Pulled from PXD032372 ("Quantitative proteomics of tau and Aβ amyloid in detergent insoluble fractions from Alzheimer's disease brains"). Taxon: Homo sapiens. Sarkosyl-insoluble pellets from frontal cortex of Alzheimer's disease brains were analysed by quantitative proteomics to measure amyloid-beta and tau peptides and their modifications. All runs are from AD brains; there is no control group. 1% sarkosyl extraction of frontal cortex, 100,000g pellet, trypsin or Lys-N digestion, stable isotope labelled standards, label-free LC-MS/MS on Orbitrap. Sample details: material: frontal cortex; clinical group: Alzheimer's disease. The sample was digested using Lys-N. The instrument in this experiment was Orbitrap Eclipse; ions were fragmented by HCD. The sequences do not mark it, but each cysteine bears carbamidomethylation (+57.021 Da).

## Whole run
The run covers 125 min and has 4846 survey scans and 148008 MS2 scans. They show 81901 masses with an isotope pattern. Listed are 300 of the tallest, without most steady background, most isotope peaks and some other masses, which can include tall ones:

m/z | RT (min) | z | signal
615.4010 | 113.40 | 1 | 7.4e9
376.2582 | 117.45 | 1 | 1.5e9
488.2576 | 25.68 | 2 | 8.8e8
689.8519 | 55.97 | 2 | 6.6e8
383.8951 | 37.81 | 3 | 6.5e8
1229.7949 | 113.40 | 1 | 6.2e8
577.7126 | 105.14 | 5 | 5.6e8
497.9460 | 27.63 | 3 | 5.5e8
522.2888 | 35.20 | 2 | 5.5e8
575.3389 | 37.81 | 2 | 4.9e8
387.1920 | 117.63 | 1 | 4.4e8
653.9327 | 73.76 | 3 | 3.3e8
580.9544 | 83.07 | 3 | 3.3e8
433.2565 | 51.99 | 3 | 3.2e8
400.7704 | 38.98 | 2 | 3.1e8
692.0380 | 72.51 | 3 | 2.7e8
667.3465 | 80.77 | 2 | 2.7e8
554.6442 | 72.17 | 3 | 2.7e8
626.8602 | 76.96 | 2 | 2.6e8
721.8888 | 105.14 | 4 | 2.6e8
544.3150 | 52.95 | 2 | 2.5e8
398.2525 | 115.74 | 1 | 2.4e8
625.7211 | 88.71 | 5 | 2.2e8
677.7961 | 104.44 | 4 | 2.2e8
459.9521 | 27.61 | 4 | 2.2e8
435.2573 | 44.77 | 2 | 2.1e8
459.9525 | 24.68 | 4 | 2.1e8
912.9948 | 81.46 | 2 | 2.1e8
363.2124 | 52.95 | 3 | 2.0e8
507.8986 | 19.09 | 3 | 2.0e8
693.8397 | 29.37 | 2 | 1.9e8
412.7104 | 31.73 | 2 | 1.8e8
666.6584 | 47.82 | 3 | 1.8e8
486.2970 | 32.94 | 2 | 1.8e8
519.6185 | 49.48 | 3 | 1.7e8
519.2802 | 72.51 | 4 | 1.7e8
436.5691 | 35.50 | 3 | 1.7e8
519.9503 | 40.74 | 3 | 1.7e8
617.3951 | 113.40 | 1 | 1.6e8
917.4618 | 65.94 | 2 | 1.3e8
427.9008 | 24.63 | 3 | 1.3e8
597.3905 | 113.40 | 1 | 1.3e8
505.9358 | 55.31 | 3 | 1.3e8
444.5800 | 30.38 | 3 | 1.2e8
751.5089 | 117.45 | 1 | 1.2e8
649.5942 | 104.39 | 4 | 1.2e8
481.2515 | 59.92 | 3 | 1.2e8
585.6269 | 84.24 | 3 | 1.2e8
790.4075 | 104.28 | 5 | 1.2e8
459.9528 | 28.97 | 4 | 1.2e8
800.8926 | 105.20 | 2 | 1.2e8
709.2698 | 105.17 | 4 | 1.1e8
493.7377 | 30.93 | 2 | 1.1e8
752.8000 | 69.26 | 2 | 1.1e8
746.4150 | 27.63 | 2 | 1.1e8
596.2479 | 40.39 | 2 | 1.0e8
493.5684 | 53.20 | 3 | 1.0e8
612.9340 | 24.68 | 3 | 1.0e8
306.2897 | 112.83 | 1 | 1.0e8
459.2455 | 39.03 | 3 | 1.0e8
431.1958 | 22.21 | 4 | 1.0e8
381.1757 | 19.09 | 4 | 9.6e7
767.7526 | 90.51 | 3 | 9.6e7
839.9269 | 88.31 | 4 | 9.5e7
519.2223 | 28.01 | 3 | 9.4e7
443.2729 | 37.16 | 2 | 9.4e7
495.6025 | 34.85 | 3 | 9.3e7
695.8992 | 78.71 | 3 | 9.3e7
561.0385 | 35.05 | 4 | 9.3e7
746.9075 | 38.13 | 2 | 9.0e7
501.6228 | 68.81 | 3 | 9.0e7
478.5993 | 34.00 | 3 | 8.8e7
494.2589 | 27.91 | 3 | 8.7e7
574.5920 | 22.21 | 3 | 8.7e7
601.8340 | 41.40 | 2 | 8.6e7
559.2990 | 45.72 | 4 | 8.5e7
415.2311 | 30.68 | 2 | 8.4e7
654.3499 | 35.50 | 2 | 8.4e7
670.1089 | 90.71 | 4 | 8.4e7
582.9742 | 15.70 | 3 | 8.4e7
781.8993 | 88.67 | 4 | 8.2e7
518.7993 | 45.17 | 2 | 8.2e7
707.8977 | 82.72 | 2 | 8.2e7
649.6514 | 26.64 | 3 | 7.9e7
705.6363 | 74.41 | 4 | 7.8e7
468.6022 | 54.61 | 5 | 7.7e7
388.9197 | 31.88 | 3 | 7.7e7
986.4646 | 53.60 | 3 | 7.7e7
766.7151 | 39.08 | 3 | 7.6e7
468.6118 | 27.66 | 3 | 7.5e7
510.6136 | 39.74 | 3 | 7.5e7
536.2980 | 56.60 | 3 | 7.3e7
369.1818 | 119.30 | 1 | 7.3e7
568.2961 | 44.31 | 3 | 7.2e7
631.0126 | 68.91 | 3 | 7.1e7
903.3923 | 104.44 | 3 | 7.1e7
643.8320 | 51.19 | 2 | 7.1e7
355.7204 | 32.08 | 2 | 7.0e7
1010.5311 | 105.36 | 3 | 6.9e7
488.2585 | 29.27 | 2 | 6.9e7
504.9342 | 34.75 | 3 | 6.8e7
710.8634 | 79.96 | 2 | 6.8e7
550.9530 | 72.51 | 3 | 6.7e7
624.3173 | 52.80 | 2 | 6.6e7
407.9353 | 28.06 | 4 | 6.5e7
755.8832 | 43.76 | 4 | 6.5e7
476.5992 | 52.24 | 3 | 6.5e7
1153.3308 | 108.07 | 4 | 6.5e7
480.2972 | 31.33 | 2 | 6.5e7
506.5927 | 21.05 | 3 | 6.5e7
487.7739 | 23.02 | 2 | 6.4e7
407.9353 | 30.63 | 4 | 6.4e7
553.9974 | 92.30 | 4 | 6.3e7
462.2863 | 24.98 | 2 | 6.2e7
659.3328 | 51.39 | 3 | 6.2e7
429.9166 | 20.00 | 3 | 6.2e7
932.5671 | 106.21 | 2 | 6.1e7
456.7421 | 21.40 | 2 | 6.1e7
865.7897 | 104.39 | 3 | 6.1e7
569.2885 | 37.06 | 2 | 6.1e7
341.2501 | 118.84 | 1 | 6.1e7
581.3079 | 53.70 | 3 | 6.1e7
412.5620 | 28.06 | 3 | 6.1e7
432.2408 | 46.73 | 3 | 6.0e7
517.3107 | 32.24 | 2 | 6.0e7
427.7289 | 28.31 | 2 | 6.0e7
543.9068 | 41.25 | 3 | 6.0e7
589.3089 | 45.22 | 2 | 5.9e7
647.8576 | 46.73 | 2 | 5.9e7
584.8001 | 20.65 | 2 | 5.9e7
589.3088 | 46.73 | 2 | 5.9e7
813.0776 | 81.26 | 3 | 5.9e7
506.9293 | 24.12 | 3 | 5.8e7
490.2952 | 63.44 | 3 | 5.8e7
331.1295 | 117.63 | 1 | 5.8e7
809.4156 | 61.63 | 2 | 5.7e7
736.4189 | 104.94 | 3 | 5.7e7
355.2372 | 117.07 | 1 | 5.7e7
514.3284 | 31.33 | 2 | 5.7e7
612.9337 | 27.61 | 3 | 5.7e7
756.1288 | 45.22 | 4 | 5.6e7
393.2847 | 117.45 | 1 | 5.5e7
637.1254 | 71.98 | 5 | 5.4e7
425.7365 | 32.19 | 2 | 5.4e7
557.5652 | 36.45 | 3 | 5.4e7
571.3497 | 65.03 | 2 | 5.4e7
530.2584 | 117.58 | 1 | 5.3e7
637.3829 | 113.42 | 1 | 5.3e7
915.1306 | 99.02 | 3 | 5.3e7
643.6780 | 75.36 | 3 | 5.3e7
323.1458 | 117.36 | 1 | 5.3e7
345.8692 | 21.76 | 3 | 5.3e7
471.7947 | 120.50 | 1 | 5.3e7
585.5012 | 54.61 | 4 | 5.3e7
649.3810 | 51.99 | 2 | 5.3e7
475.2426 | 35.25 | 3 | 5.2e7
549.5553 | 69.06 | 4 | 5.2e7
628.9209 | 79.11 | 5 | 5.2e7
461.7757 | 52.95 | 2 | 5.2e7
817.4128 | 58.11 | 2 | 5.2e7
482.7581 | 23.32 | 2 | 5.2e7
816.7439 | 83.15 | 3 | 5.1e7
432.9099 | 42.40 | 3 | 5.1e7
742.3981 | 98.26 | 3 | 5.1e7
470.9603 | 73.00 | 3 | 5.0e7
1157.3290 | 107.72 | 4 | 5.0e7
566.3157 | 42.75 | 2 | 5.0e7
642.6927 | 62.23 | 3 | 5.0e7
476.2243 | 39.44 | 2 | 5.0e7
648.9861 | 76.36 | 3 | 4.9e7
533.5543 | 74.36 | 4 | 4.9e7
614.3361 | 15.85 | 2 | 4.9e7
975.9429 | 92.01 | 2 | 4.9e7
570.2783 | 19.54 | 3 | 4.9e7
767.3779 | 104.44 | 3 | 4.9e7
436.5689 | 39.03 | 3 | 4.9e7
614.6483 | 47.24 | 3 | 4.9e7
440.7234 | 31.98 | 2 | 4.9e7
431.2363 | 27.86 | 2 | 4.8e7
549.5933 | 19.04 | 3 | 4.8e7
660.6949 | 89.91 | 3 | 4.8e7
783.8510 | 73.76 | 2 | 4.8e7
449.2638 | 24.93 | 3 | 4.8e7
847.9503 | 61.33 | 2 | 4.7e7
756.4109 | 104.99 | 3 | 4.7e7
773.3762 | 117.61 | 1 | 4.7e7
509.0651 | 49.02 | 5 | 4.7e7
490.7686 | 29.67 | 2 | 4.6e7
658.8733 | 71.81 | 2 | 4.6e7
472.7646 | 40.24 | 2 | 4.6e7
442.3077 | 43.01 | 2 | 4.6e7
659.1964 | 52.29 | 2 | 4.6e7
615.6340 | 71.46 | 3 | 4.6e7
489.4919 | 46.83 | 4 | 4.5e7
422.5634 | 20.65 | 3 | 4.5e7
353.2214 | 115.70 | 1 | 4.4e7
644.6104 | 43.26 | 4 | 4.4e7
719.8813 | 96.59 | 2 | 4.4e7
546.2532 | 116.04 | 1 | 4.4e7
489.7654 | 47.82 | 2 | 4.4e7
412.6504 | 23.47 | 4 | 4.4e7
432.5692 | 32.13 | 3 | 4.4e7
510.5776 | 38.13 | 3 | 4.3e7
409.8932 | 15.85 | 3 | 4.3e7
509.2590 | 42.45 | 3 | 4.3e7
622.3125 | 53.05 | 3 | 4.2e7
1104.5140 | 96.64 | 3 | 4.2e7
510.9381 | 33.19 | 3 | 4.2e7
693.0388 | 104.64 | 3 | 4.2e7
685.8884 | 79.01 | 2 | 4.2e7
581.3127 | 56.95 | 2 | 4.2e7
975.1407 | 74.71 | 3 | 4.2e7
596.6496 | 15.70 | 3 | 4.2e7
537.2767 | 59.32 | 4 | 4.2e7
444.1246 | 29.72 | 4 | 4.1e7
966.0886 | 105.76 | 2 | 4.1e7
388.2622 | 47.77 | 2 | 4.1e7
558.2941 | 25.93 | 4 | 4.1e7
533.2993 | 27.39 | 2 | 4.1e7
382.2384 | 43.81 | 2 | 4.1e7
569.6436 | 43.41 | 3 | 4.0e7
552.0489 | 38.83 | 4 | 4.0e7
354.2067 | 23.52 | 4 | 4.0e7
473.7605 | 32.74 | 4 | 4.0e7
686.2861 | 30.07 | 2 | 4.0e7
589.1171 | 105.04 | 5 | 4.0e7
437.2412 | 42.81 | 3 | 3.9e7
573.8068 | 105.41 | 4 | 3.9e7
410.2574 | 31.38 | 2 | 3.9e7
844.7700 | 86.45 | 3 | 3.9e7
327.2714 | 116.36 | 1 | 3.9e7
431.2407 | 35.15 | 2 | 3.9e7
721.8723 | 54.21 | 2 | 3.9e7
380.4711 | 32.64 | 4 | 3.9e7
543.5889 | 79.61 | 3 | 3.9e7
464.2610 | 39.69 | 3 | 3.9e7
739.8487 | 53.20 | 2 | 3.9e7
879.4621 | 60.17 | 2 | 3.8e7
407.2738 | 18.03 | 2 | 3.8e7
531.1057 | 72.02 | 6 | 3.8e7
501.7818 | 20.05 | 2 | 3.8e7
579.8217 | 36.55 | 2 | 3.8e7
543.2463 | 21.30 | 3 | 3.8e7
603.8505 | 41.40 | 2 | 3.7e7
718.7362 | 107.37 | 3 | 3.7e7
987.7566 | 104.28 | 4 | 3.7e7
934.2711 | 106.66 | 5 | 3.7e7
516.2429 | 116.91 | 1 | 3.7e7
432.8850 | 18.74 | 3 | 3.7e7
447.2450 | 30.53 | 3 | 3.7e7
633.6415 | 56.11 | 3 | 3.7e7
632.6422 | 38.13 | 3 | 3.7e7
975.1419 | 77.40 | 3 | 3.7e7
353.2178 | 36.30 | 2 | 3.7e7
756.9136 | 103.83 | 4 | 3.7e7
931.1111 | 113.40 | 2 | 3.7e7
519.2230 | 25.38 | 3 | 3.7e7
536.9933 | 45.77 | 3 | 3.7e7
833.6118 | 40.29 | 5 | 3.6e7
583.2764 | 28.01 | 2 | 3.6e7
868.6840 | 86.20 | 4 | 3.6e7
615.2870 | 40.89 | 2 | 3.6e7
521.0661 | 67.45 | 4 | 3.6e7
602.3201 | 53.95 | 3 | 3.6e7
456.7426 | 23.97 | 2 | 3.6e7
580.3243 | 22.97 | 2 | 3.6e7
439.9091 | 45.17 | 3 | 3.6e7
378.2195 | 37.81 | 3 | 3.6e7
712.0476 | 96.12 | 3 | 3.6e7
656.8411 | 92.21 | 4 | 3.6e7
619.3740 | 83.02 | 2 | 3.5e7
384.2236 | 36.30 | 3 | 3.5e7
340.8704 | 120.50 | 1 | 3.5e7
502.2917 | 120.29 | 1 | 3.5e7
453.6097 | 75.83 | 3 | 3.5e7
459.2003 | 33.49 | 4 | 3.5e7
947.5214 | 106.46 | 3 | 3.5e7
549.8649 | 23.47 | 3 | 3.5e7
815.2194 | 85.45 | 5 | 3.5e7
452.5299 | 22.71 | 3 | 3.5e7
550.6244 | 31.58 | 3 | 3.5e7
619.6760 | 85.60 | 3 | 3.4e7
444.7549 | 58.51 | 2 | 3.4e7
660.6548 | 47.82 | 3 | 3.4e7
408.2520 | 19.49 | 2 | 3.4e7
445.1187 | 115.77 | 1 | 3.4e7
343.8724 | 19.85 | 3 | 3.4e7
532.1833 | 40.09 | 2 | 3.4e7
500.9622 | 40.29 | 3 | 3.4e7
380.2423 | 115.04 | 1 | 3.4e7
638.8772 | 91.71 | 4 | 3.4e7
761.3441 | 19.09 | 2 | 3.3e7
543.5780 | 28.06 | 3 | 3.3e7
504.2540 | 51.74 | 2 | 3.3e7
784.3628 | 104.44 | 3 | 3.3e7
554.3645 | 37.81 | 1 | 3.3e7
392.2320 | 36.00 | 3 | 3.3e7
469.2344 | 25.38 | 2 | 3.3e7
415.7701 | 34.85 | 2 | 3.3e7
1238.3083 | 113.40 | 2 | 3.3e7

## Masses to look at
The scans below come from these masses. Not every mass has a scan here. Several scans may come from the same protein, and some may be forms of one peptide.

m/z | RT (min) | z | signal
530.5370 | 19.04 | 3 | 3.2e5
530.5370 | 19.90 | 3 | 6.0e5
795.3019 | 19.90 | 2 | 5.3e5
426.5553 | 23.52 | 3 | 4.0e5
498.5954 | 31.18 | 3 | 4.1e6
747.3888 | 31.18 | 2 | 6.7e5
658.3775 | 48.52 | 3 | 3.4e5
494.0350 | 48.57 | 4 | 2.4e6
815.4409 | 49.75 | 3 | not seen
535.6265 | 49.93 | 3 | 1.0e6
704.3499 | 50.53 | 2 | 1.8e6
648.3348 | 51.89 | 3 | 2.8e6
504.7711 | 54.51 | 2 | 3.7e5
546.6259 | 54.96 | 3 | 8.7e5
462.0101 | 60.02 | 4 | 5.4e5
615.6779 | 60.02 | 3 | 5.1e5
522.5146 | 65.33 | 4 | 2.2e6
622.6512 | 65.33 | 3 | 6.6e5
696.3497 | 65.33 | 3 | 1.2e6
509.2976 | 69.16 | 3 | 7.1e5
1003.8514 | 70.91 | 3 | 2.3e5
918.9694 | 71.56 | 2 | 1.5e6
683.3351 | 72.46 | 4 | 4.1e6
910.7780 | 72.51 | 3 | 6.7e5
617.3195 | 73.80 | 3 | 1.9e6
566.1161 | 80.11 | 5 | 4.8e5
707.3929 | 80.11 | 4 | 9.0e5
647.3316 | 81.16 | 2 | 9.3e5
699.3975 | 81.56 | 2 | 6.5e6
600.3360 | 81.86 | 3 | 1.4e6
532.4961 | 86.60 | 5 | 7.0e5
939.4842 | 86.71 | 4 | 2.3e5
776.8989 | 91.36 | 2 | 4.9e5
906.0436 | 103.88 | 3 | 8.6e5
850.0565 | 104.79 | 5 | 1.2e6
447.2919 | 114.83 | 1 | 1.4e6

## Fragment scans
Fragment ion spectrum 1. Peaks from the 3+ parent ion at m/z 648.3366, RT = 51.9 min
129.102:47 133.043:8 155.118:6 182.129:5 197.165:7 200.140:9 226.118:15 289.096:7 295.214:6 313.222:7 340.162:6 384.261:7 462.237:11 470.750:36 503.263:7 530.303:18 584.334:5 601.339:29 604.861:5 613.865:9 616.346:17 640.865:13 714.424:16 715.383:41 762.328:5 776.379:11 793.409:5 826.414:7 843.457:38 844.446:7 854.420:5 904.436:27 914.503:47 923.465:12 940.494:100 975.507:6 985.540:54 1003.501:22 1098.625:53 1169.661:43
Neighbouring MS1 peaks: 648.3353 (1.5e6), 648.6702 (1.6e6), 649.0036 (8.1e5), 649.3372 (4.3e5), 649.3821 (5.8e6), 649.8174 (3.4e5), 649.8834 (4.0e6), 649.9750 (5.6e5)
Best match: KITCLCQVPQNAANRGL
Conf.: 99%
Labelled peaks: y9 (940.494), y7 (715.383), y9++ (470.750), y6 (601.339), b7 (904.436), b8 (1003.501), y5 (530.303), b5 (616.346), int. PQ (226.118), y9-NH3 (923.465), b6 (776.379), y9-NH3++ (462.237), immonium C(cam) (133.043), y8-NH3 (826.414), b4 (503.263), int. CQ (289.096), int. PQN (340.162), a8 (975.507)

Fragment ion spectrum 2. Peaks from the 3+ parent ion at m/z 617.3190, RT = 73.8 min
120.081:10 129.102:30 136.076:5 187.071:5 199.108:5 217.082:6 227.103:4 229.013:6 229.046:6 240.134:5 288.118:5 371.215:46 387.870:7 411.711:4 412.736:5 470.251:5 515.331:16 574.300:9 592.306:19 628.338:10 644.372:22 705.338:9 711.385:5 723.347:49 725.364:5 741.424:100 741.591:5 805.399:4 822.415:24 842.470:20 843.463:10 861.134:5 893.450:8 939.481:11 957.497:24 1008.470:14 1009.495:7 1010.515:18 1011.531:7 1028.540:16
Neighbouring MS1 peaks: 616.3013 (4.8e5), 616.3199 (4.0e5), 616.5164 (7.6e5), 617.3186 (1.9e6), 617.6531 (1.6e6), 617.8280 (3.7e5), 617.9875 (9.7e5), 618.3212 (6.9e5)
Best match: KQSFTMVADTPENLRL
Conf.: 99%
Labelled peaks: y6 (741.424), b6 (723.347), y6++ (371.215), y8 (957.497), b7 (822.415), y5 (644.372), y7 (842.470), b5 (592.306), y9-H2O (1010.515), y9 (1028.540), y4 (515.331), b9 (1008.470), y8-H2O (939.481), b2-H2O++ (120.081), b6-H2O (705.338), b5-H2O (574.300), b8 (893.450), int. DT (217.082), int. TP (199.108), int. ADT (288.118), y7-H2O++ (412.736), b2-NH3 (240.134), int. AD (187.071), y8-H2O++ (470.251), b7++ (411.711), int. PE (227.103)

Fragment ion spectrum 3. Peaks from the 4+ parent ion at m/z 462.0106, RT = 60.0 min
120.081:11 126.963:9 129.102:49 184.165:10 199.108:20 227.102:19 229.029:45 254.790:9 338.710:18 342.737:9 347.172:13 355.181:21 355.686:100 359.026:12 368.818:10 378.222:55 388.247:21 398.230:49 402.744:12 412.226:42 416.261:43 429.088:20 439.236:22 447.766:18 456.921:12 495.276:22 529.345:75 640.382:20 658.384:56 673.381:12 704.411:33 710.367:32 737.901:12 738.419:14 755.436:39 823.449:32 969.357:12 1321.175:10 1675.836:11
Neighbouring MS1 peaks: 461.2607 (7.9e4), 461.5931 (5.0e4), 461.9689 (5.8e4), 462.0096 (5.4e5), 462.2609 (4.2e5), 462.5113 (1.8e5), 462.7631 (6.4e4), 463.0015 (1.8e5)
Best match: KGKGFSVVADTPELQRI
Conf.: 90%
Labelled peaks: y4 (529.345), y5 (658.384), y6++ (378.222), y3 (416.261), y6 (755.436), b7 (704.411), b10++ (495.276), y5-H2O (640.382), y6-NH3 (738.419), y13++ (737.901), immonium F (120.081)

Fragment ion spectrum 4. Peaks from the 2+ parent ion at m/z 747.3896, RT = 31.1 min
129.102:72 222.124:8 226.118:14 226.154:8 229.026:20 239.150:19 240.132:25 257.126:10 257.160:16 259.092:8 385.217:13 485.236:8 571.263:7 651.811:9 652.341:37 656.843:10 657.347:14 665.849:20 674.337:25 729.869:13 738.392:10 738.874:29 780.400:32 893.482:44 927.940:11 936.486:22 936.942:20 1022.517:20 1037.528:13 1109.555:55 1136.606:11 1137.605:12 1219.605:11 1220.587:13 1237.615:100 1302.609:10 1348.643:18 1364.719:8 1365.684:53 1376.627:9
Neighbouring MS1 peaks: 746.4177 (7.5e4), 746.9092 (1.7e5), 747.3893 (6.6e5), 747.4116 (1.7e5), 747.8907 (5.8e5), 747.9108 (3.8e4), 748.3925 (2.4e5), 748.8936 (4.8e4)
Best match: KQQSELQSQVRY
Conf.: 99%
Labelled peaks: y10 (1237.615), y9 (1109.555), y11 (1365.684), y7 (893.482), y5 (652.341), y6 (780.400), prec-NH3++ (738.874), b2-NH3 (240.132), y11-H2O++ (674.337), y8 (1022.517), b2-H2O (239.150), y11-NH3 (1348.643), b2 (257.160), b11++ iso1 (657.347), y10-NH3 (1220.587), b3 (385.217), y10-H2O (1219.605), prec-H2O++ (738.392), b11++ (656.843)

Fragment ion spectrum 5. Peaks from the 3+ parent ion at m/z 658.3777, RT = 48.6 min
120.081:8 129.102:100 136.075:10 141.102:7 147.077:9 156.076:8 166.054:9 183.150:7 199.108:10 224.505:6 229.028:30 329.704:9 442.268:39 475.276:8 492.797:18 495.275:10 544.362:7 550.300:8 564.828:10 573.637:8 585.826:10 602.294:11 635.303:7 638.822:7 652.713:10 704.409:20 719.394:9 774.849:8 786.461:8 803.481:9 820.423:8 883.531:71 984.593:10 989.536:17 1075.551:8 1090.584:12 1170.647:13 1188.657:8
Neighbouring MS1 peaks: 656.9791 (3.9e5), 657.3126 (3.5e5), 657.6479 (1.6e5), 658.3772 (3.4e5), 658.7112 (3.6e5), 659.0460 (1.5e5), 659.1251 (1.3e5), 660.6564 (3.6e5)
Compared with scan 3, the neutral mass is about 128.10 Da heavier. The peaks in common include scan 3's b7 and b10++. Shifted by that mass, divided by the ion's charge: scan 3's y3 to 544.362 (y4 here), y6 to 883.531 (y7 here), y6++ to 442.268 (y7++ here).
Best match: KGKGFSVVADTPELQRIK
Conf.: 90%
Labelled peaks: y1-H2O (129.102), y7 (883.531), y7++ (442.268), b7 (704.409), y8++ (492.797), b10 (989.536), y10 (1170.647), b11 (1090.584), y10++ (585.826), b10++ (495.275), int. TP (199.108), prec-NH3+++ (652.713), y8 (984.593), b8 (803.481), y13-H2O++ (719.394), b8-NH3 (786.461), y9++ (550.300), immonium F (120.081), y4 (544.362)

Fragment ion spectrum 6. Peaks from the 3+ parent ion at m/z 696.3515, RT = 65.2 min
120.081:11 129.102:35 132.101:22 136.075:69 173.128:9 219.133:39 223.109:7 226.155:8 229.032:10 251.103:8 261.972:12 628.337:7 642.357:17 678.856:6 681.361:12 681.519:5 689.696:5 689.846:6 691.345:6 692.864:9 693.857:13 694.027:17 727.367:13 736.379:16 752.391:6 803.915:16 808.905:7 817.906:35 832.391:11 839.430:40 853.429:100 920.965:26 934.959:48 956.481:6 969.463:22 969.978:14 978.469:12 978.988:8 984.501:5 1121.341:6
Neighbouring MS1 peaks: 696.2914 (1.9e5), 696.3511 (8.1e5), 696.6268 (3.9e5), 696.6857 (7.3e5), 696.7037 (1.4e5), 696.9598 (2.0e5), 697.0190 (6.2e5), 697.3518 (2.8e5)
Best match: KERIDTRNELESYAYSL
Conf.: 99%
Labelled peaks: b14++ (853.429), immonium Y (136.075), b15++ (934.959), y2 (219.133), b13++ (817.906), y1 (132.101), b16-H2O++ (969.463), b5 (642.357), b12++ (736.379), b12-H2O++ (727.367), b16++ (978.469), b11++ (692.864), int. SY (251.103), int. SY-CO (223.109), b13-H2O++ (808.905), b10++ (628.337)

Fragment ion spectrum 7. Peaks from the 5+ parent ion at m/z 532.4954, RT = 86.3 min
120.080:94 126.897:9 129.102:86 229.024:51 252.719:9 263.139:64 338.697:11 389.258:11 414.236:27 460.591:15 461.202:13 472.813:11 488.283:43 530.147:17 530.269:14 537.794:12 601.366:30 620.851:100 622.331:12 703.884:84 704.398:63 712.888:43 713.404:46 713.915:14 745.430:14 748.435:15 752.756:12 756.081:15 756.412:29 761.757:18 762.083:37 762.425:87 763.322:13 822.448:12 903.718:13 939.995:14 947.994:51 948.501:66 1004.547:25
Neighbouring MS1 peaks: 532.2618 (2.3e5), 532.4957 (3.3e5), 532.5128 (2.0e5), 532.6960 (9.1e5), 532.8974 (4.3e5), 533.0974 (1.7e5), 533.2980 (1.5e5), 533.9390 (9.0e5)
Best match: KRLIGRTWNDPSVQQDIKFLPF
Conf.: 90%
Labelled peaks: b10++ (620.851), immonium F (120.080), b13++ (762.425), b12-H2O++ (703.884), b16++ iso1 (948.501), y2 (263.139), b16++ (947.994), b12++ (712.888), b10+++ (414.236), b17++ (1004.547), b19+++ (761.757), int. IKF (389.258)

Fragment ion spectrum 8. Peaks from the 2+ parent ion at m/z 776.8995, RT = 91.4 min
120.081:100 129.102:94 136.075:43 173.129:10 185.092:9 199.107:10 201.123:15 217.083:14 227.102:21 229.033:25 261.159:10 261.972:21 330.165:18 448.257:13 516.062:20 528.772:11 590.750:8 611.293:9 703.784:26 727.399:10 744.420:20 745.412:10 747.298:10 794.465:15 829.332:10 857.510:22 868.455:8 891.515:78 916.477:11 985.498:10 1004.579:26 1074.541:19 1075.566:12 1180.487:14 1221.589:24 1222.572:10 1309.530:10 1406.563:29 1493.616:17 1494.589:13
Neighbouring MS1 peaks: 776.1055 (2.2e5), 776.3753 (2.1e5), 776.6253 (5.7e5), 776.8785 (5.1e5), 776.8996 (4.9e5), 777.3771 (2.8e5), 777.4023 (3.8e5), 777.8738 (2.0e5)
Best match: KTFAPEEISAM[Oxidation]VLT
Conf.: 90%
Labelled peaks: immonium F (120.081), b11 (1221.589), b10 (1074.541), int. EIS (330.165), b4 (448.257), b8 (916.477), b10-H2O++ (528.772), b9-H2O (985.498), b11++ (611.293)

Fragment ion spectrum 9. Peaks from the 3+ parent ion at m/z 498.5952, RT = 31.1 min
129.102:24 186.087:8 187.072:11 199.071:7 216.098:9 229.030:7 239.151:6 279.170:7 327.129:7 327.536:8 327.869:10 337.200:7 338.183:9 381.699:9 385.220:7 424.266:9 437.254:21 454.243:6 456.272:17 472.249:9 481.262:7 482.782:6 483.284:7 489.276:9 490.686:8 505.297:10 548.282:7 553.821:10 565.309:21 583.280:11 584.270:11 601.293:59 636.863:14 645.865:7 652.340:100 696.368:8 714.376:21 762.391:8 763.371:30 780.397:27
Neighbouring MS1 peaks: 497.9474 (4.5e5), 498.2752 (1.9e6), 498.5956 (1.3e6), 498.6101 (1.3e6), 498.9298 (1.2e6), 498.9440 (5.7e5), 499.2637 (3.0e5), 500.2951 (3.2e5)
The same neutral mass as scan 4, in a different charge state and at about the same time. The peaks in common include scan 4's b3, y5 and y6.
Best match: KQQSELQSQVRY
Conf.: 99%
Labelled peaks: y5 (652.340), b5 (601.293), y6-NH3 (763.371), y6 (780.397), y4 (565.309), y3 (437.254), b6 (714.376), b5-NH3 (584.270), b5-H2O (583.280), y2 (338.183), int. QS (216.098), b4 (472.249), y6-H2O++ (381.699), b6-H2O (696.368), y6-H2O (762.391), y4-NH3 (548.282), b3 (385.220), b4-H2O (454.243), b2-H2O (239.151)

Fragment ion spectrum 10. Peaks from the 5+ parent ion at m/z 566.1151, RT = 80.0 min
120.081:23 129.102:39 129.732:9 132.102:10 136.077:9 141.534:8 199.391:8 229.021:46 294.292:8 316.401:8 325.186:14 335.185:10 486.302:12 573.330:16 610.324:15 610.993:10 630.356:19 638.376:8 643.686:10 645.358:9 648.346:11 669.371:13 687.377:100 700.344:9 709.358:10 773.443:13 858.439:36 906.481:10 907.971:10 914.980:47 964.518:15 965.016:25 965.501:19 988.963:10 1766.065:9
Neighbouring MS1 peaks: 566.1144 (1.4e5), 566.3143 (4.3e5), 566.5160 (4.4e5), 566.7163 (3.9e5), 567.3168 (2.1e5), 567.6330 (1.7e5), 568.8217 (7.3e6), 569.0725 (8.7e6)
Best match: KVLEDSDLKKSDIDEIVLVGGSTRIP
Conf.: 90%
Labelled peaks: y7 (687.377), b16++ (914.980), b15++ (858.439), b17++ iso1 (965.016), y6 (630.356), y5 (573.330), b17++ (964.518), b16+++ (610.324), y7-H2O (669.371), y4 (486.302), y7-H2O++ (335.185)

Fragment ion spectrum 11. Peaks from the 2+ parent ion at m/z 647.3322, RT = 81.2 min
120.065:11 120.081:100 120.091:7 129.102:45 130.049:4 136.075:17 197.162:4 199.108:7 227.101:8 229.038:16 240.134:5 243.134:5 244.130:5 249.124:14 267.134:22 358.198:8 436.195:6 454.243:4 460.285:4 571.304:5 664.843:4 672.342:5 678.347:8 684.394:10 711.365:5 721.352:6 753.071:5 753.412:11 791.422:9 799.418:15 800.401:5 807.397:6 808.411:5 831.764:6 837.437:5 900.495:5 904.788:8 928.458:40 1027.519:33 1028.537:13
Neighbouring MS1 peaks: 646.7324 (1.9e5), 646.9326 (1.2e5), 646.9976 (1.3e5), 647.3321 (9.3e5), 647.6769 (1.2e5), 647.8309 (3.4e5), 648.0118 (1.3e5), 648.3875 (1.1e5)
Best match: KELEALDEVFT
Conf.: 99%
Labelled peaks: immonium F (120.081), b8 (928.458), b9 (1027.519), y2 (267.134), b7 (799.418), y2-H2O (249.124), y1 (120.065), b6 (684.394), b2-H2O (240.134), b5 (571.304), int. EL (243.134)

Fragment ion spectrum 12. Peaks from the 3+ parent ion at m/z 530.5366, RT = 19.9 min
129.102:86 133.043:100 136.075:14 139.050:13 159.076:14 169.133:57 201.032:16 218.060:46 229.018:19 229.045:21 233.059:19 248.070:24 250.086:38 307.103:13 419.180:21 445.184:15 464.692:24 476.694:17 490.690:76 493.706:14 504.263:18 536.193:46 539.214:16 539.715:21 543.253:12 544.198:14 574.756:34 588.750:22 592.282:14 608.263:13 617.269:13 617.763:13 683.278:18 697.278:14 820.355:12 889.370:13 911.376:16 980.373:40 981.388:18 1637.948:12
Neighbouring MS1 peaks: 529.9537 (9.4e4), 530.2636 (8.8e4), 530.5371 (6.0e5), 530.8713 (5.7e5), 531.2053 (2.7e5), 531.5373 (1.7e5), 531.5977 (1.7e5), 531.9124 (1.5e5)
Best match: KKSCCSCCPVGCS
Conf.: 90%
Labelled peaks: immonium C(cam) (133.043), b2++ (129.102), b8++ (536.193), y2-H2O (248.070), b4 (504.263)

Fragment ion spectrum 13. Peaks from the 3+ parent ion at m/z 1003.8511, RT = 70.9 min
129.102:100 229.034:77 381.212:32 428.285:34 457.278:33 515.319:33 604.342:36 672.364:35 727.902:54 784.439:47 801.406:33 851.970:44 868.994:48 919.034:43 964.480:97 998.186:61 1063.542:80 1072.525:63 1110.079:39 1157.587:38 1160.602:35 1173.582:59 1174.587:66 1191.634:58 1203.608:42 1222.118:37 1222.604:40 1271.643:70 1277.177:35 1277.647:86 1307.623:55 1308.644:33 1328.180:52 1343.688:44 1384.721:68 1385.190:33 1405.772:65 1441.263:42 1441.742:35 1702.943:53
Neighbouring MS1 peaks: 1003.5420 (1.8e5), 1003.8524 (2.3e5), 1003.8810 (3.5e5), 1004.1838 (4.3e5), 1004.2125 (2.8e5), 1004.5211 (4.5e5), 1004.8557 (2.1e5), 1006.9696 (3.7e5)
Best match: KSQIFSTASDNQPTVTIKVYEGERPLT
Conf.: 90%
Labelled peaks: y8 (964.480), y9 (1063.542), y10-NH3 (1174.587), y12 (1405.772), prec-NH3+++ (998.186), y10 (1191.634), b12 (1307.623), y15 (1702.943), y15++ (851.970), y22++ (1203.608), b5 (604.342), y6 (672.364), b21-H2O++ (1160.602), y7 (801.406), b4 (457.278)

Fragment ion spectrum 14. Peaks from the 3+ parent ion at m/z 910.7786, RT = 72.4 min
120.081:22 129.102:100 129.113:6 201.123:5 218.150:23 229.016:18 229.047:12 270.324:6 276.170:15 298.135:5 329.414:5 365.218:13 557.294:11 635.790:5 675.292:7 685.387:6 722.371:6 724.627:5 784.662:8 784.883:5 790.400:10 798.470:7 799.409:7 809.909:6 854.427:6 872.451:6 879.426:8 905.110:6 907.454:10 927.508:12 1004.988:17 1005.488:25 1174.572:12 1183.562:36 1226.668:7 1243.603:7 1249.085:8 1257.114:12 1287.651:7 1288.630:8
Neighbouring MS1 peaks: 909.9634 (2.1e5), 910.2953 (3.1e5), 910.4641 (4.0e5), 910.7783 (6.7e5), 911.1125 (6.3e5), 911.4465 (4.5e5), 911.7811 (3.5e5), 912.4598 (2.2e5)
Best match: KAVEEKIEWLESHQDADIEDFKA
Conf.: 90%
Labelled peaks: b20++ (1183.562), b17++ iso1 (1005.488), y2 (218.150), immonium F (120.081), b17++ (1004.988), int. FK (276.170), y3 (365.218), b21++ (1257.114), b20-H2O++ (1174.572), b8 (927.508), b5 (557.294), b13++ (790.400), b7 (798.470), b10 (1226.668), b14++ (854.427), y6 (722.371), prec-NH3+++ (905.110), b6 (685.387), y11-H2O++ (635.790), y2-NH3 (201.123)

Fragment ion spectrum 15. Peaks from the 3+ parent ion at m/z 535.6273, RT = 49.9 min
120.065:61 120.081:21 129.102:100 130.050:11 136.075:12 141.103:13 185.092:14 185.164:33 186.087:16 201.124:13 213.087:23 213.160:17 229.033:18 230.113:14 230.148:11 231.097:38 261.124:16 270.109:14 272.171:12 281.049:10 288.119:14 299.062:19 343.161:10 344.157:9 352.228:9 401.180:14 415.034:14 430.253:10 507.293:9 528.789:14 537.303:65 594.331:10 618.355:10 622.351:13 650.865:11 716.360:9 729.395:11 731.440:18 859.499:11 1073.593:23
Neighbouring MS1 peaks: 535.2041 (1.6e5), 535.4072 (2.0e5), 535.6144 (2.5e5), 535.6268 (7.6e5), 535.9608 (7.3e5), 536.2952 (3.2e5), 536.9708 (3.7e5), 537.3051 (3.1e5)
Best match: KTKPYIQVDIGGGQT
Conf.: 99%
Labelled peaks: b9++ (537.303), y1 (120.065), y2-NH3 (231.097), b9 (1073.593), b6 (731.440), int. PY (261.124), int. GQ (186.087), y5-H2O (401.180), y3-NH3 (288.119), b9-NH3++ (528.789), y2-H2O (230.113), b11++ (622.351), immonium Y (136.075), b7 (859.499), b12++ (650.865), b2 (230.148), b5 (618.355), int. QVD (343.161), b7++ (430.253), y4-H2O (344.157), int. PYIQVD (716.360)

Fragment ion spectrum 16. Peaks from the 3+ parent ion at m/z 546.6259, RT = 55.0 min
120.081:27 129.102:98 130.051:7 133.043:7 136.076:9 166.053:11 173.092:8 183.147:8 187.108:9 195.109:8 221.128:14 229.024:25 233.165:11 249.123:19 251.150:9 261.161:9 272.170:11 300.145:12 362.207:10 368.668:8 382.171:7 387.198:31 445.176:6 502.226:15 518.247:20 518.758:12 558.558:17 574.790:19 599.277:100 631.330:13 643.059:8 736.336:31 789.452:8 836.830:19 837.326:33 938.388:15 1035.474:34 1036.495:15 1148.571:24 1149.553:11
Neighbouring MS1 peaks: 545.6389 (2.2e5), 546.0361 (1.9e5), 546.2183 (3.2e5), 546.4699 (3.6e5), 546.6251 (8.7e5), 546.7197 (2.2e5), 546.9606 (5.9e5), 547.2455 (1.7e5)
Best match: KTFIIGELHPDDRP
Conf.: 99%
Labelled peaks: y5 (599.277), y9 (1035.474), y3 (387.198), y6 (736.336), immonium F (120.081), y10 (1148.571), y9++ (518.247), int. TF (249.123), y10++ (574.790), y4 (502.226), int. TF-CO (221.128), y11++ (631.330), y5++ (300.145), y2 (272.170), int. FI-CO (233.165), int. TFI (362.207), int. LH (251.150), int. FI (261.161), b7 (789.452), y6++ (368.668)

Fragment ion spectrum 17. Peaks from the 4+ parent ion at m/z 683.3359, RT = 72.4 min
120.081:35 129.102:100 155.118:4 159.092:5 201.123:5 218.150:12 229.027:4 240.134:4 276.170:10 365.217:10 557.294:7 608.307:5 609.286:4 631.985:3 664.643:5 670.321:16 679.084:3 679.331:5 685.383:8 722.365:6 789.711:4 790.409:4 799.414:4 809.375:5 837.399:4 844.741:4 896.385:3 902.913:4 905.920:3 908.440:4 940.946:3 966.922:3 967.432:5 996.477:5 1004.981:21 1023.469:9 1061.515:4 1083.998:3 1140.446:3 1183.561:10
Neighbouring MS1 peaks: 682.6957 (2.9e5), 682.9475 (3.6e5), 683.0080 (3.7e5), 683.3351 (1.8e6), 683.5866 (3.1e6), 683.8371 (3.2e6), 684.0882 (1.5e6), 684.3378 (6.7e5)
The same neutral mass as scan 14, at another charge and at about the same time. Recurring here: scan 14's b5, b6, b13++, b17++, b20++, y2, y3 and y6.
Best match: KAVEEKIEWLESHQDADIEDFKA
Conf.: 99%
Labelled peaks: immonium F (120.081), b17++ (1004.981), b17+++ (670.321), y2 (218.150), int. FK (276.170), b20++ (1183.561), y3 (365.217), y9 (1023.469), b6 (685.383), b5 (557.294), y6 (722.365), prec-NH3++++ iso1 (679.331), y14++ (809.375), y16++ iso1 (967.432), y2-NH3 (201.123), b15+++ (608.307), b17-NH3++ (996.477), immonium W (159.092), y8 (908.440), y7 (837.399), y5 (609.286), b18++ (1061.515), b13++ (790.409), b16+++ (631.985), prec-NH3++++ (679.084), y16++ (966.922)

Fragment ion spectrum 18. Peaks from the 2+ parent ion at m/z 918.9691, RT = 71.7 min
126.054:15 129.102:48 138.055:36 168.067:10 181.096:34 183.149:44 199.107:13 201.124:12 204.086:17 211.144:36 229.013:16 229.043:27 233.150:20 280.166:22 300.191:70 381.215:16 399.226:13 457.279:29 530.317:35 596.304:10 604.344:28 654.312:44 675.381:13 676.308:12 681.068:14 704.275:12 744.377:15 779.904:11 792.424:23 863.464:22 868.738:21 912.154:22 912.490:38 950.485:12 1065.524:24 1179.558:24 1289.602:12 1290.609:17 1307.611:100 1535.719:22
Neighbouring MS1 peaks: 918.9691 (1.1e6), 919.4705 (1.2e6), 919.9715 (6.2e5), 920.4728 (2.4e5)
Relative to scan 13, this peptide measures about 1172.61 Da lighter. The peaks in common include scan 13's b4, b5 and b12.
Best match: KSQIFSTASDNQPTVTI
Conf.: 99%
Labelled peaks: b12 (1307.611), b12++ (654.312), y5 (530.317), b4 (457.279), b5 (604.344), b10 (1065.524), b11 (1179.558), b7 (792.424), b8 (863.464), y2 (233.150), b12-NH3 (1290.609), b2-NH3 (199.107), int. PTVT (399.226), b9 (950.485), b12-H2O (1289.602)

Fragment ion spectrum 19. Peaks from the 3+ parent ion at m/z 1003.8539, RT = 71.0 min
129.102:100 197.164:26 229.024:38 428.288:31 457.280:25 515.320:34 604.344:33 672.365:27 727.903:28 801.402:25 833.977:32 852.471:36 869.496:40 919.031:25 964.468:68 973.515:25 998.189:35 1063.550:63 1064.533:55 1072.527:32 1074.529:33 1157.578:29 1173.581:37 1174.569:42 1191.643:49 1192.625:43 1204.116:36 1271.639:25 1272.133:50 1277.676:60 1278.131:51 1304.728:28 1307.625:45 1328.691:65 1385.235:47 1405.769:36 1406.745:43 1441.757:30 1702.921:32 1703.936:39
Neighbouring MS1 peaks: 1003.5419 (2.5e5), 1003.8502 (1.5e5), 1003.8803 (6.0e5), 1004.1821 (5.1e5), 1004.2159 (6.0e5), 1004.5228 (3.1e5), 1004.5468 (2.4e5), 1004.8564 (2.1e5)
The same precursor as scan 13 and at about the same time. The peaks in common include that scan's b12, y6, y7, y8, y9, y10, y12 and y15.
Best match: KSQIFSTASDNQPTVTIKVYEGERPLT
Conf.: 90%
Labelled peaks: y8 (964.468), y9 (1063.550), y10 (1191.643), b12 (1307.625), y15 iso1 (1703.936), y12 (1405.769), prec-NH3+++ (998.189), b5 (604.344), y15 (1702.921), y11 (1304.728), y6 (672.365), y7 (801.402), b4 (457.280)
Likely interfering peptide: KLIIVEGCQRQGAIVAVTGDGVNDSPALK, 3+, precursor 1003.54. Ions: y4 (428.288), y5 (515.320), y11 (1072.527), y12 (1173.581)

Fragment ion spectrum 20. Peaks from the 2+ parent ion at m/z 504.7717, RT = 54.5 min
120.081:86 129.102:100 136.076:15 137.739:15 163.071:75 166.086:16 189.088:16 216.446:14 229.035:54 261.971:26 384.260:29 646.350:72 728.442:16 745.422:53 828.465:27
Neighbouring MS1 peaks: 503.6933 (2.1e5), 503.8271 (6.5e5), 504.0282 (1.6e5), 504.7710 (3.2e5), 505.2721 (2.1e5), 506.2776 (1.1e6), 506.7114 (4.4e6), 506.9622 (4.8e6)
Best match: KGVVFDVTSG
Conf.: 90%
Labelled peaks: immonium F (120.081), y2 (163.071), b6 (646.350), b7 (745.422), b4 (384.260), b8-H2O (828.465), int. TS (189.088)

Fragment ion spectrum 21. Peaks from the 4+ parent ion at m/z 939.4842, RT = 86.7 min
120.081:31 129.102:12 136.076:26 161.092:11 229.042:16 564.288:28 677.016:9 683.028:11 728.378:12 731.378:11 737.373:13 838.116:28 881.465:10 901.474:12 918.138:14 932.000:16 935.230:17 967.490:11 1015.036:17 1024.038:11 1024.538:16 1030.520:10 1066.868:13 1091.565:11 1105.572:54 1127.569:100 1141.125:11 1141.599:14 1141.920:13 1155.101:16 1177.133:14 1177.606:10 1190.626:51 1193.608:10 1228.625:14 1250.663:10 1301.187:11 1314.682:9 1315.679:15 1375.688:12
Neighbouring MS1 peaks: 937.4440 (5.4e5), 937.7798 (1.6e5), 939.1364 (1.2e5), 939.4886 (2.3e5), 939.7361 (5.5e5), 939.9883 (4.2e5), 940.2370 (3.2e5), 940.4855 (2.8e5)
Best match: KNGRVEIIAN[Ammonia-loss]DQGNRITPSYVAFTPEGERLIGDAA
Conf.: 15%
Competing matches: KN[Ammonia-loss]GRVEIIANDQGNRITPSYVAFTPEGERLIGDAA 15%; KNGRVEIIANDQGN[Ammonia-loss]RITPSYVAFTPEGERLIGDAA 5%
Localization is not certain.
Labelled peaks for the first candidate: y11 (1127.569), b20++ (1105.572), b22++ (1190.626), immonium F (120.081), y11++ (564.288), immonium Y (136.076), prec-NH3++++ (935.230), b19-H2O++ (1015.036), b17++ (932.000), b21++ (1155.101), b19++ iso1 (1024.538), y12 (1228.625), b31+++ (1141.599), b20+++ (737.373), y9 (901.474), y13 (1375.688), b19+++ (683.028), b19++ (1024.038), y2 (161.092), b16++ (881.465), y10 (1030.520), b24++ (1314.682)

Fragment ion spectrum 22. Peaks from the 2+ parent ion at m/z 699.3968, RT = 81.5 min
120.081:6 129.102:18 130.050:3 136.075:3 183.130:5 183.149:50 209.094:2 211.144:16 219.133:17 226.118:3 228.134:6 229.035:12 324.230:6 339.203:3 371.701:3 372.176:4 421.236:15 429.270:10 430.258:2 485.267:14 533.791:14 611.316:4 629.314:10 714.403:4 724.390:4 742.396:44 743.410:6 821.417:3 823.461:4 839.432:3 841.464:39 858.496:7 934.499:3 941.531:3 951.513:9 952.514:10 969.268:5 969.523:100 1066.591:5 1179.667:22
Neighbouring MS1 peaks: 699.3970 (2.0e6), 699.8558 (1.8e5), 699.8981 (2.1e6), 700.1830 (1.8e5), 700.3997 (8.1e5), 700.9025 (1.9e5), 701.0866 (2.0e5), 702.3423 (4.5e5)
Best match: KELEEIVQPIIS
Conf.: 99%
Labelled peaks: b8 (969.523), int. PI-CO (183.149), b6 (742.396), b7 (841.464), b10 (1179.667), y2 (219.133), int. PI (211.144), b7++ (421.236), b9++ (533.791), b8++ (485.267), y4 (429.270), b5 (629.314), b8-H2O iso1 (952.514), b8-H2O (951.513), int. VQ (228.134), int. PII (324.230), int. ELE (372.176), a6 (714.403), b6-H2O (724.390), b7-H2O (823.461), a8 (941.531), int. QPI (339.203), int. QP (226.118), b6++ (371.701)

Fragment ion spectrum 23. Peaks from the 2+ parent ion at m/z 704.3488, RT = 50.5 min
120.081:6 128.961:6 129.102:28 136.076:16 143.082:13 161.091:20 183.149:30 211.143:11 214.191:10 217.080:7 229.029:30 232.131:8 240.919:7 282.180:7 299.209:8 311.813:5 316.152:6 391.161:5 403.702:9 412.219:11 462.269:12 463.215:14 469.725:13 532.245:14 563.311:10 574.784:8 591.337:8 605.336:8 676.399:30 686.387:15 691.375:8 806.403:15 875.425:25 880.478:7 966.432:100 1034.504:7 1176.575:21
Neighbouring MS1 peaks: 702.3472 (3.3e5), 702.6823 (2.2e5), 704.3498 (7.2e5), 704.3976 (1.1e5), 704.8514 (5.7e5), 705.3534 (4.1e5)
Best match: KAVYTQDCPLAAA
Conf.: 99%
Labelled peaks: b8 (966.432), int. PL-CO (183.149), b10 (1176.575), y2 (161.091), immonium Y (136.076), b7 (806.403), b9++ (532.245), y2-H2O (143.082), b4 (462.269), int. PL (211.143), b5 (563.311), b7++ (403.702), b3 (299.209), b6 (691.375), y3 (232.131), b3-NH3 (282.180)

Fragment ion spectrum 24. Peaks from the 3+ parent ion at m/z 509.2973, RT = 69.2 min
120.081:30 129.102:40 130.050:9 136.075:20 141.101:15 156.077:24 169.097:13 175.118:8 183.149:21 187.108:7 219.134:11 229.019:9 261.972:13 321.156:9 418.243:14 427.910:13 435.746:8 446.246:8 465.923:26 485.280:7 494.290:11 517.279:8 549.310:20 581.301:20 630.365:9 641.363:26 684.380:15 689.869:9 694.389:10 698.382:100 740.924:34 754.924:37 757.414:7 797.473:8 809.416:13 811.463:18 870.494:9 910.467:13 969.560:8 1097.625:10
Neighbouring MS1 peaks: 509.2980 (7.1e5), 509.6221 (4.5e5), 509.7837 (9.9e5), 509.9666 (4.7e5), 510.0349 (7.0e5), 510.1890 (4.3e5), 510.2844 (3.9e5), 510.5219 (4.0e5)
Compared with scan 22, this peptide measures about 128.09 Da heavier. Recurring here: that scan's y2. Moved by the same mass, divided by the ion's charge: that scan's b5 to 757.414 (b6 here), b6 to 870.494 (b7 here), b6++ to 435.746 (b7++ here), b7 to 969.560 (b8 here), b7++ to 485.280 (b8++ here).
Best match: KKELEEIVQPIIS
Conf.: 99%
Labelled peaks: b2++ (129.102), b9++ (549.310), y2 (219.134), b9 (1097.625), b7 (870.494), b8 (969.560), b7++ (435.746), b8++ (485.280), b6 (757.414)
Likely interfering peptide: KSTLVHSLFLTDLYKDR, 4+, precursor 509.78. Ions: y1 (175.118), y3 (418.243), y4 (581.301), y5 (694.389), y6 (809.416), y7 (910.467)

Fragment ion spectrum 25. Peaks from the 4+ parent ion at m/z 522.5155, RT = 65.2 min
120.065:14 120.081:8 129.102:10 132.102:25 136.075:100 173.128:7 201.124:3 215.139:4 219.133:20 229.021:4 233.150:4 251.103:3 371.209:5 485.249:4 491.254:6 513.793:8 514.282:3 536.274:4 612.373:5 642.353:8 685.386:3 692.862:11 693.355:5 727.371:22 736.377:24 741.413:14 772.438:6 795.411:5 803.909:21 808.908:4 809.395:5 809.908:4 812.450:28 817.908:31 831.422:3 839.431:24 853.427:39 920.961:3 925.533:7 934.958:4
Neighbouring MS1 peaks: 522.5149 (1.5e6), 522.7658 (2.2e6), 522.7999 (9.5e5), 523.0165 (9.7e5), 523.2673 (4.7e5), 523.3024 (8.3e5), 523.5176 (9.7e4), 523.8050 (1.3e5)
Same neutral mass as scan 6, at another charge and at about the same time. Recurring here: that scan's b5, b11++, b12++, b13++, b14++, b15++, y1 and y2.
Best match: KERIDTRNELESYAYSL
Conf.: 90%
Labelled peaks: immonium Y (136.075), b14++ (853.427), b13++ (817.908), y1 (132.102), b12++ (736.377), b12-H2O++ (727.371), y2 (219.133), b11++ (692.862), b5 (642.353), b12+++ (491.254), b13-NH3++ (809.395), b15++ (934.958), b13-H2O++ (808.908), int. SY (251.103), y2-H2O (201.124)

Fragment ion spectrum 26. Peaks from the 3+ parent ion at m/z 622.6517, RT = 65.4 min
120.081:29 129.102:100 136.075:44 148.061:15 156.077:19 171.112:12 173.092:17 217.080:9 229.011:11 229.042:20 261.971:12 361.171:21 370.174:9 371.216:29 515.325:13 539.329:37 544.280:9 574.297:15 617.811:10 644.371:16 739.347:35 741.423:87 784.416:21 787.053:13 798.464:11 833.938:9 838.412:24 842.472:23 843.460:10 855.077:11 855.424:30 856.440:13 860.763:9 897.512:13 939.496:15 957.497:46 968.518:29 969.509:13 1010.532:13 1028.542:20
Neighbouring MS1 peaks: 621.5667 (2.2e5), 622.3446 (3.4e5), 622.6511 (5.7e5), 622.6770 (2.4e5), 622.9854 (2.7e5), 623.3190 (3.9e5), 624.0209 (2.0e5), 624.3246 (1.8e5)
Relative to scan 2, the neutral mass is about 16.00 Da heavier. Shared peaks include that scan's y4, y5, y6, y6++, y7, y8 and y9. Shifted by that mass: scan 2's b6 to 739.347, b7 to 838.412.
Best match: KQSFTM[Oxidation]VADTPENLRL
Conf.: 90%
Labelled peaks: y6 (741.423), y8 (957.497), b6 (739.347), y6++ (371.216), b2-H2O++ (120.081), b7 (838.412), y7 (842.472), b6-H2O++ (361.171), y9 (1028.542), y5 (644.371), b5-H2O (574.297), y8-H2O (939.496), y9-H2O (1010.532), y4 (515.325), int. VA (171.112), b6++ (370.174), int. DT (217.080)

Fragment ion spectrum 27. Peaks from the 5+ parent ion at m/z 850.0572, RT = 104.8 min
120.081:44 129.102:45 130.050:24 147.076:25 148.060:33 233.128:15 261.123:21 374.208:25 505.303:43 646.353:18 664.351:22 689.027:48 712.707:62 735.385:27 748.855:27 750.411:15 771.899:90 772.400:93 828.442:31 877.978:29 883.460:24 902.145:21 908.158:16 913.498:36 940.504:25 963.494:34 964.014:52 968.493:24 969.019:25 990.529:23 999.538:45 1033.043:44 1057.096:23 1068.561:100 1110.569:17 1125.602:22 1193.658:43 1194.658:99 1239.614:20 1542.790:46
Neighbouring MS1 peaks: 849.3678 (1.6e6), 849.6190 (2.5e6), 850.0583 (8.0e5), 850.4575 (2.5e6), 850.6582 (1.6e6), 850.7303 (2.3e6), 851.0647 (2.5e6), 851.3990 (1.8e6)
Best match: KAQTAPNKDVQREIADLGEALATAVIPQWQKDELRETL
Conf.: 60%
Labelled peaks: b20++ (1068.561), y12++ iso1 (772.400), y12++ (771.899), b20+++ (712.707), y16++ (964.014), b19+++ (689.027), y12 (1542.790), y17++ (999.538), b19++ (1033.043), y15++ (913.498), y13++ (828.442), y14++ (877.978), b16++ (883.460), y17-H2O++ (990.529), b26+++ (902.145), b21+++ (750.411)

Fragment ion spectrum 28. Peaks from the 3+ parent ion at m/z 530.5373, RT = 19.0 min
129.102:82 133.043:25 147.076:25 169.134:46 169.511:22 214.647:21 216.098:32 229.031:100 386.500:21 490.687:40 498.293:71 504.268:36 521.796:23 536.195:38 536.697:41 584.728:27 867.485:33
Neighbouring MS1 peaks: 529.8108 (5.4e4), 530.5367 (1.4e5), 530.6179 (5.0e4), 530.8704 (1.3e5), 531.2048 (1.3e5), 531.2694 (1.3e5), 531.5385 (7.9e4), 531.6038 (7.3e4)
Same precursor as scan 12. Shared peaks include scan 12's b2++, b4 and b8++.
Best match: KKSCCSCCPVGCS
Conf.: 90%
Labelled peaks: b2++ (129.102), b8++ iso1 (536.697), b8++ (536.195), b4 (504.268), b9++ (584.728), immonium C(cam) (133.043)

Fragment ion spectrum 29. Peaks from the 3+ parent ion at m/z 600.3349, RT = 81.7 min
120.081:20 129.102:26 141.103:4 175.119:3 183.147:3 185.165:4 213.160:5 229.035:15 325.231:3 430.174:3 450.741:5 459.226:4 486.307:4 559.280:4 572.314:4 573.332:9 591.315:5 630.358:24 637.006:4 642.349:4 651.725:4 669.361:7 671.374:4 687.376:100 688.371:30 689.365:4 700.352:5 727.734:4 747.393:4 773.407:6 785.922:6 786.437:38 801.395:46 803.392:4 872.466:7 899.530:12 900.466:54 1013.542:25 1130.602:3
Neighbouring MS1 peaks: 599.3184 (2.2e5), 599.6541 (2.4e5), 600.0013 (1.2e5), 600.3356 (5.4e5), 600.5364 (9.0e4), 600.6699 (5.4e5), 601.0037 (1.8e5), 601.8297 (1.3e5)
Compared with scan 10, this peptide measures about 1027.56 Da lighter. The peaks in common include that scan's y4, y5, y6 and y7. Moved by the same mass, divided by the ion's charge: scan 10's b17++ to 450.741 (b8++ here).
Best match: KSDIDEIVLVGGSTRIP
Conf.: 99%
Labelled peaks: y7 (687.376), b8 (900.466), b7 (801.395), y8 (786.437), b9 (1013.542), y6 (630.358), y9 (899.530), y5 (573.332), y7-H2O (669.361), a8 (872.466), b15++ (785.922), a7 (773.407), int. IV (213.160), b8++ (450.741), b5 (559.280), int. IV-CO (185.165), y4 (486.307)

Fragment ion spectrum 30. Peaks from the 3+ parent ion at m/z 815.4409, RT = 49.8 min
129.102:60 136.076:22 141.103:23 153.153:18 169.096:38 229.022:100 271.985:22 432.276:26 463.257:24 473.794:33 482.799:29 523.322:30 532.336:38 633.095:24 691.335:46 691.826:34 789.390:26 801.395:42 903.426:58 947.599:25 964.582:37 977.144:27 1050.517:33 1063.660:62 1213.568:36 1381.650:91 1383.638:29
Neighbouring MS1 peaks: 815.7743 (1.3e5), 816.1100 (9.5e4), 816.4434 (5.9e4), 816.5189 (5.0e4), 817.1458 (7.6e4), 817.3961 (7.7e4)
Best match: KKVTHAVVTVPAYFNDAQRQAT
Conf.: 90%
Labelled peaks: y12 (1381.650), b10 (1063.660), b2++ (129.102), y8 (903.426), y12++ (691.335), b10++ (532.336), int. PA (169.096), b9 (964.582), y10 (1213.568), b9-H2O++ (473.794), b10-H2O++ (523.322), b9++ (482.799), b8++ (432.276), y7 (789.390), int. PA-CO (141.103), immonium Y (136.076)

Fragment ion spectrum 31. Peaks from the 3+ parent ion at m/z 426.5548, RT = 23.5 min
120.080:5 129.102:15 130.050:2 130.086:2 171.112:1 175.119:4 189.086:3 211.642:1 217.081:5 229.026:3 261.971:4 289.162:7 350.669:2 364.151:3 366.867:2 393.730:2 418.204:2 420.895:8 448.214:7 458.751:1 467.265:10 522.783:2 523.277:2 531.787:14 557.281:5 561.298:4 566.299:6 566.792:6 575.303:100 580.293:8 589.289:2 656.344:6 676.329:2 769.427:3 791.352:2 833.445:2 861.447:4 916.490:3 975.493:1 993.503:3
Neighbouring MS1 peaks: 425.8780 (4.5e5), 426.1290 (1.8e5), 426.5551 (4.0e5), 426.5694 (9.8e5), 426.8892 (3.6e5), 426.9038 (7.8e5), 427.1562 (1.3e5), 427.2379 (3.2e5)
Best match: KKVMDDLDRAS
Conf.: 90%
Labelled peaks: b2++ (129.102), y4 (448.214), y5 (561.298), b6-NH3++ (350.669), y6 (676.329), y7 (791.352)

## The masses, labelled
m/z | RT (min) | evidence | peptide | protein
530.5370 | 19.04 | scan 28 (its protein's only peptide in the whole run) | KKSCCSCCPVGCS | MT1F (rests on one peptide)
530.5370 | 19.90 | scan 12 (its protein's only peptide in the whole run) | KKSCCSCCPVGCS | MT1F (rests on one peptide)
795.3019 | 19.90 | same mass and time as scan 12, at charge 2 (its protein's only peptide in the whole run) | KKSCCSCCPVGCS | MT1F (rests on one peptide)
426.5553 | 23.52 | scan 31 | KKVMDDLDRAS | AARS1
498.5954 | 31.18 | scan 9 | KQQSELQSQVRY | LASP1
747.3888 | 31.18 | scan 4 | KQQSELQSQVRY | LASP1
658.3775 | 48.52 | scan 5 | KGKGFSVVADTPELQRIK | LASP1
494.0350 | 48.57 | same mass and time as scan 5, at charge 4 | KGKGFSVVADTPELQRIK | LASP1
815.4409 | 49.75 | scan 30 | KKVTHAVVTVPAYFNDAQRQAT | HSPA5
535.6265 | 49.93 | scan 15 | KTKPYIQVDIGGGQT | HSPA5
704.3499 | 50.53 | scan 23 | KAVYTQDCPLAAA | AARS1
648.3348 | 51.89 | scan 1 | KITCLCQVPQNAANRGL | AARS1
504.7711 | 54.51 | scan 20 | KGVVFDVTSG | NENF
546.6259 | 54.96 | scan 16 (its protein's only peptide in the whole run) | KTFIIGELHPDDRP | CYB5A (rests on one peptide)
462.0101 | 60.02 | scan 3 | KGKGFSVVADTPELQRI | LASP1
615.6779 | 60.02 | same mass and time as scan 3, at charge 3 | KGKGFSVVADTPELQRI | LASP1
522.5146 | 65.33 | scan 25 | KERIDTRNELESYAYSL | HSPA5
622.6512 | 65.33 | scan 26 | KQSFTM[Oxidation]VADTPENLRL | LASP1
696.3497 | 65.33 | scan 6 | KERIDTRNELESYAYSL | HSPA5
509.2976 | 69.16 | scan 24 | KKELEEIVQPIIS | HSPA5
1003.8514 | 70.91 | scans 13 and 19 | KSQIFSTASDNQPTVTIKVYEGERPLT | HSPA5
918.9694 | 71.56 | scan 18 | KSQIFSTASDNQPTVTI | HSPA5
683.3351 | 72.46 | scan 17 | KAVEEKIEWLESHQDADIEDFKA | HSPA5
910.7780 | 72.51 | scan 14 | KAVEEKIEWLESHQDADIEDFKA | HSPA5
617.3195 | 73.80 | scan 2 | KQSFTMVADTPENLRL | LASP1
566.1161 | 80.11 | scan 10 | KVLEDSDLKKSDIDEIVLVGGSTRIP | HSPA5
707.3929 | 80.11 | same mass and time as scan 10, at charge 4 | KVLEDSDLKKSDIDEIVLVGGSTRIP | HSPA5
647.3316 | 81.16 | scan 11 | KELEALDEVFT | NENF
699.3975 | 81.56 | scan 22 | KELEEIVQPIIS | HSPA5
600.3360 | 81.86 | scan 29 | KSDIDEIVLVGGSTRIP | HSPA5
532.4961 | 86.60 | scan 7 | KRLIGRTWNDPSVQQDIKFLPF | HSPA5
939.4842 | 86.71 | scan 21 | KNGRVEIIAN[Ammonia-loss]DQGNRITPSYVAFTPEGERLIGDAA (only a guess) | HSPA5, if the peptide is right
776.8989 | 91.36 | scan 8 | KTFAPEEISAM[Oxidation]VLT | HSPA5
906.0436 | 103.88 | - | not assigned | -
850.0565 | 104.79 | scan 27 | KAQTAPNKDVQREIADLGEALATAVIPQWQKDELRETL (uncertain) | AARS1, if the peptide is right
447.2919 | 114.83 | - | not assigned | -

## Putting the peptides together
- Scans 1, 23 and 31: 3 peptides of Alanine--tRNA ligase, cytoplasmic (AARS1, P49588). These scans cover residues 664-676, 823-833 and 898-914 of its 968 residues. Scan 27 may belong here too.
- Scans 2, 3, 4, 5, 9 and 26: 4 peptides of LIM and SH3 domain protein 1 (LASP1, Q14847). These scans cover residues 59-86 and 94-111 of its 261 residues.
- Scans 6, 7, 8, 10, 13, 14, 15, 17, 18, 19, 22, 24, 25, 29 and 30: 12 peptides of Endoplasmic reticulum chaperone BiP (HSPA5, P11021). These scans cover residues 96-117, 123-151, 163-184, 344-369, 447-473, 556-572, 596-618 and 620-632 of its 654 residues. Scan 21 may belong here too.
- Scans 11 and 20: 2 peptides of Neudesin (NENF, Q9UMX5). These scans cover residues 69-78 and 120-130 of its 172 residues.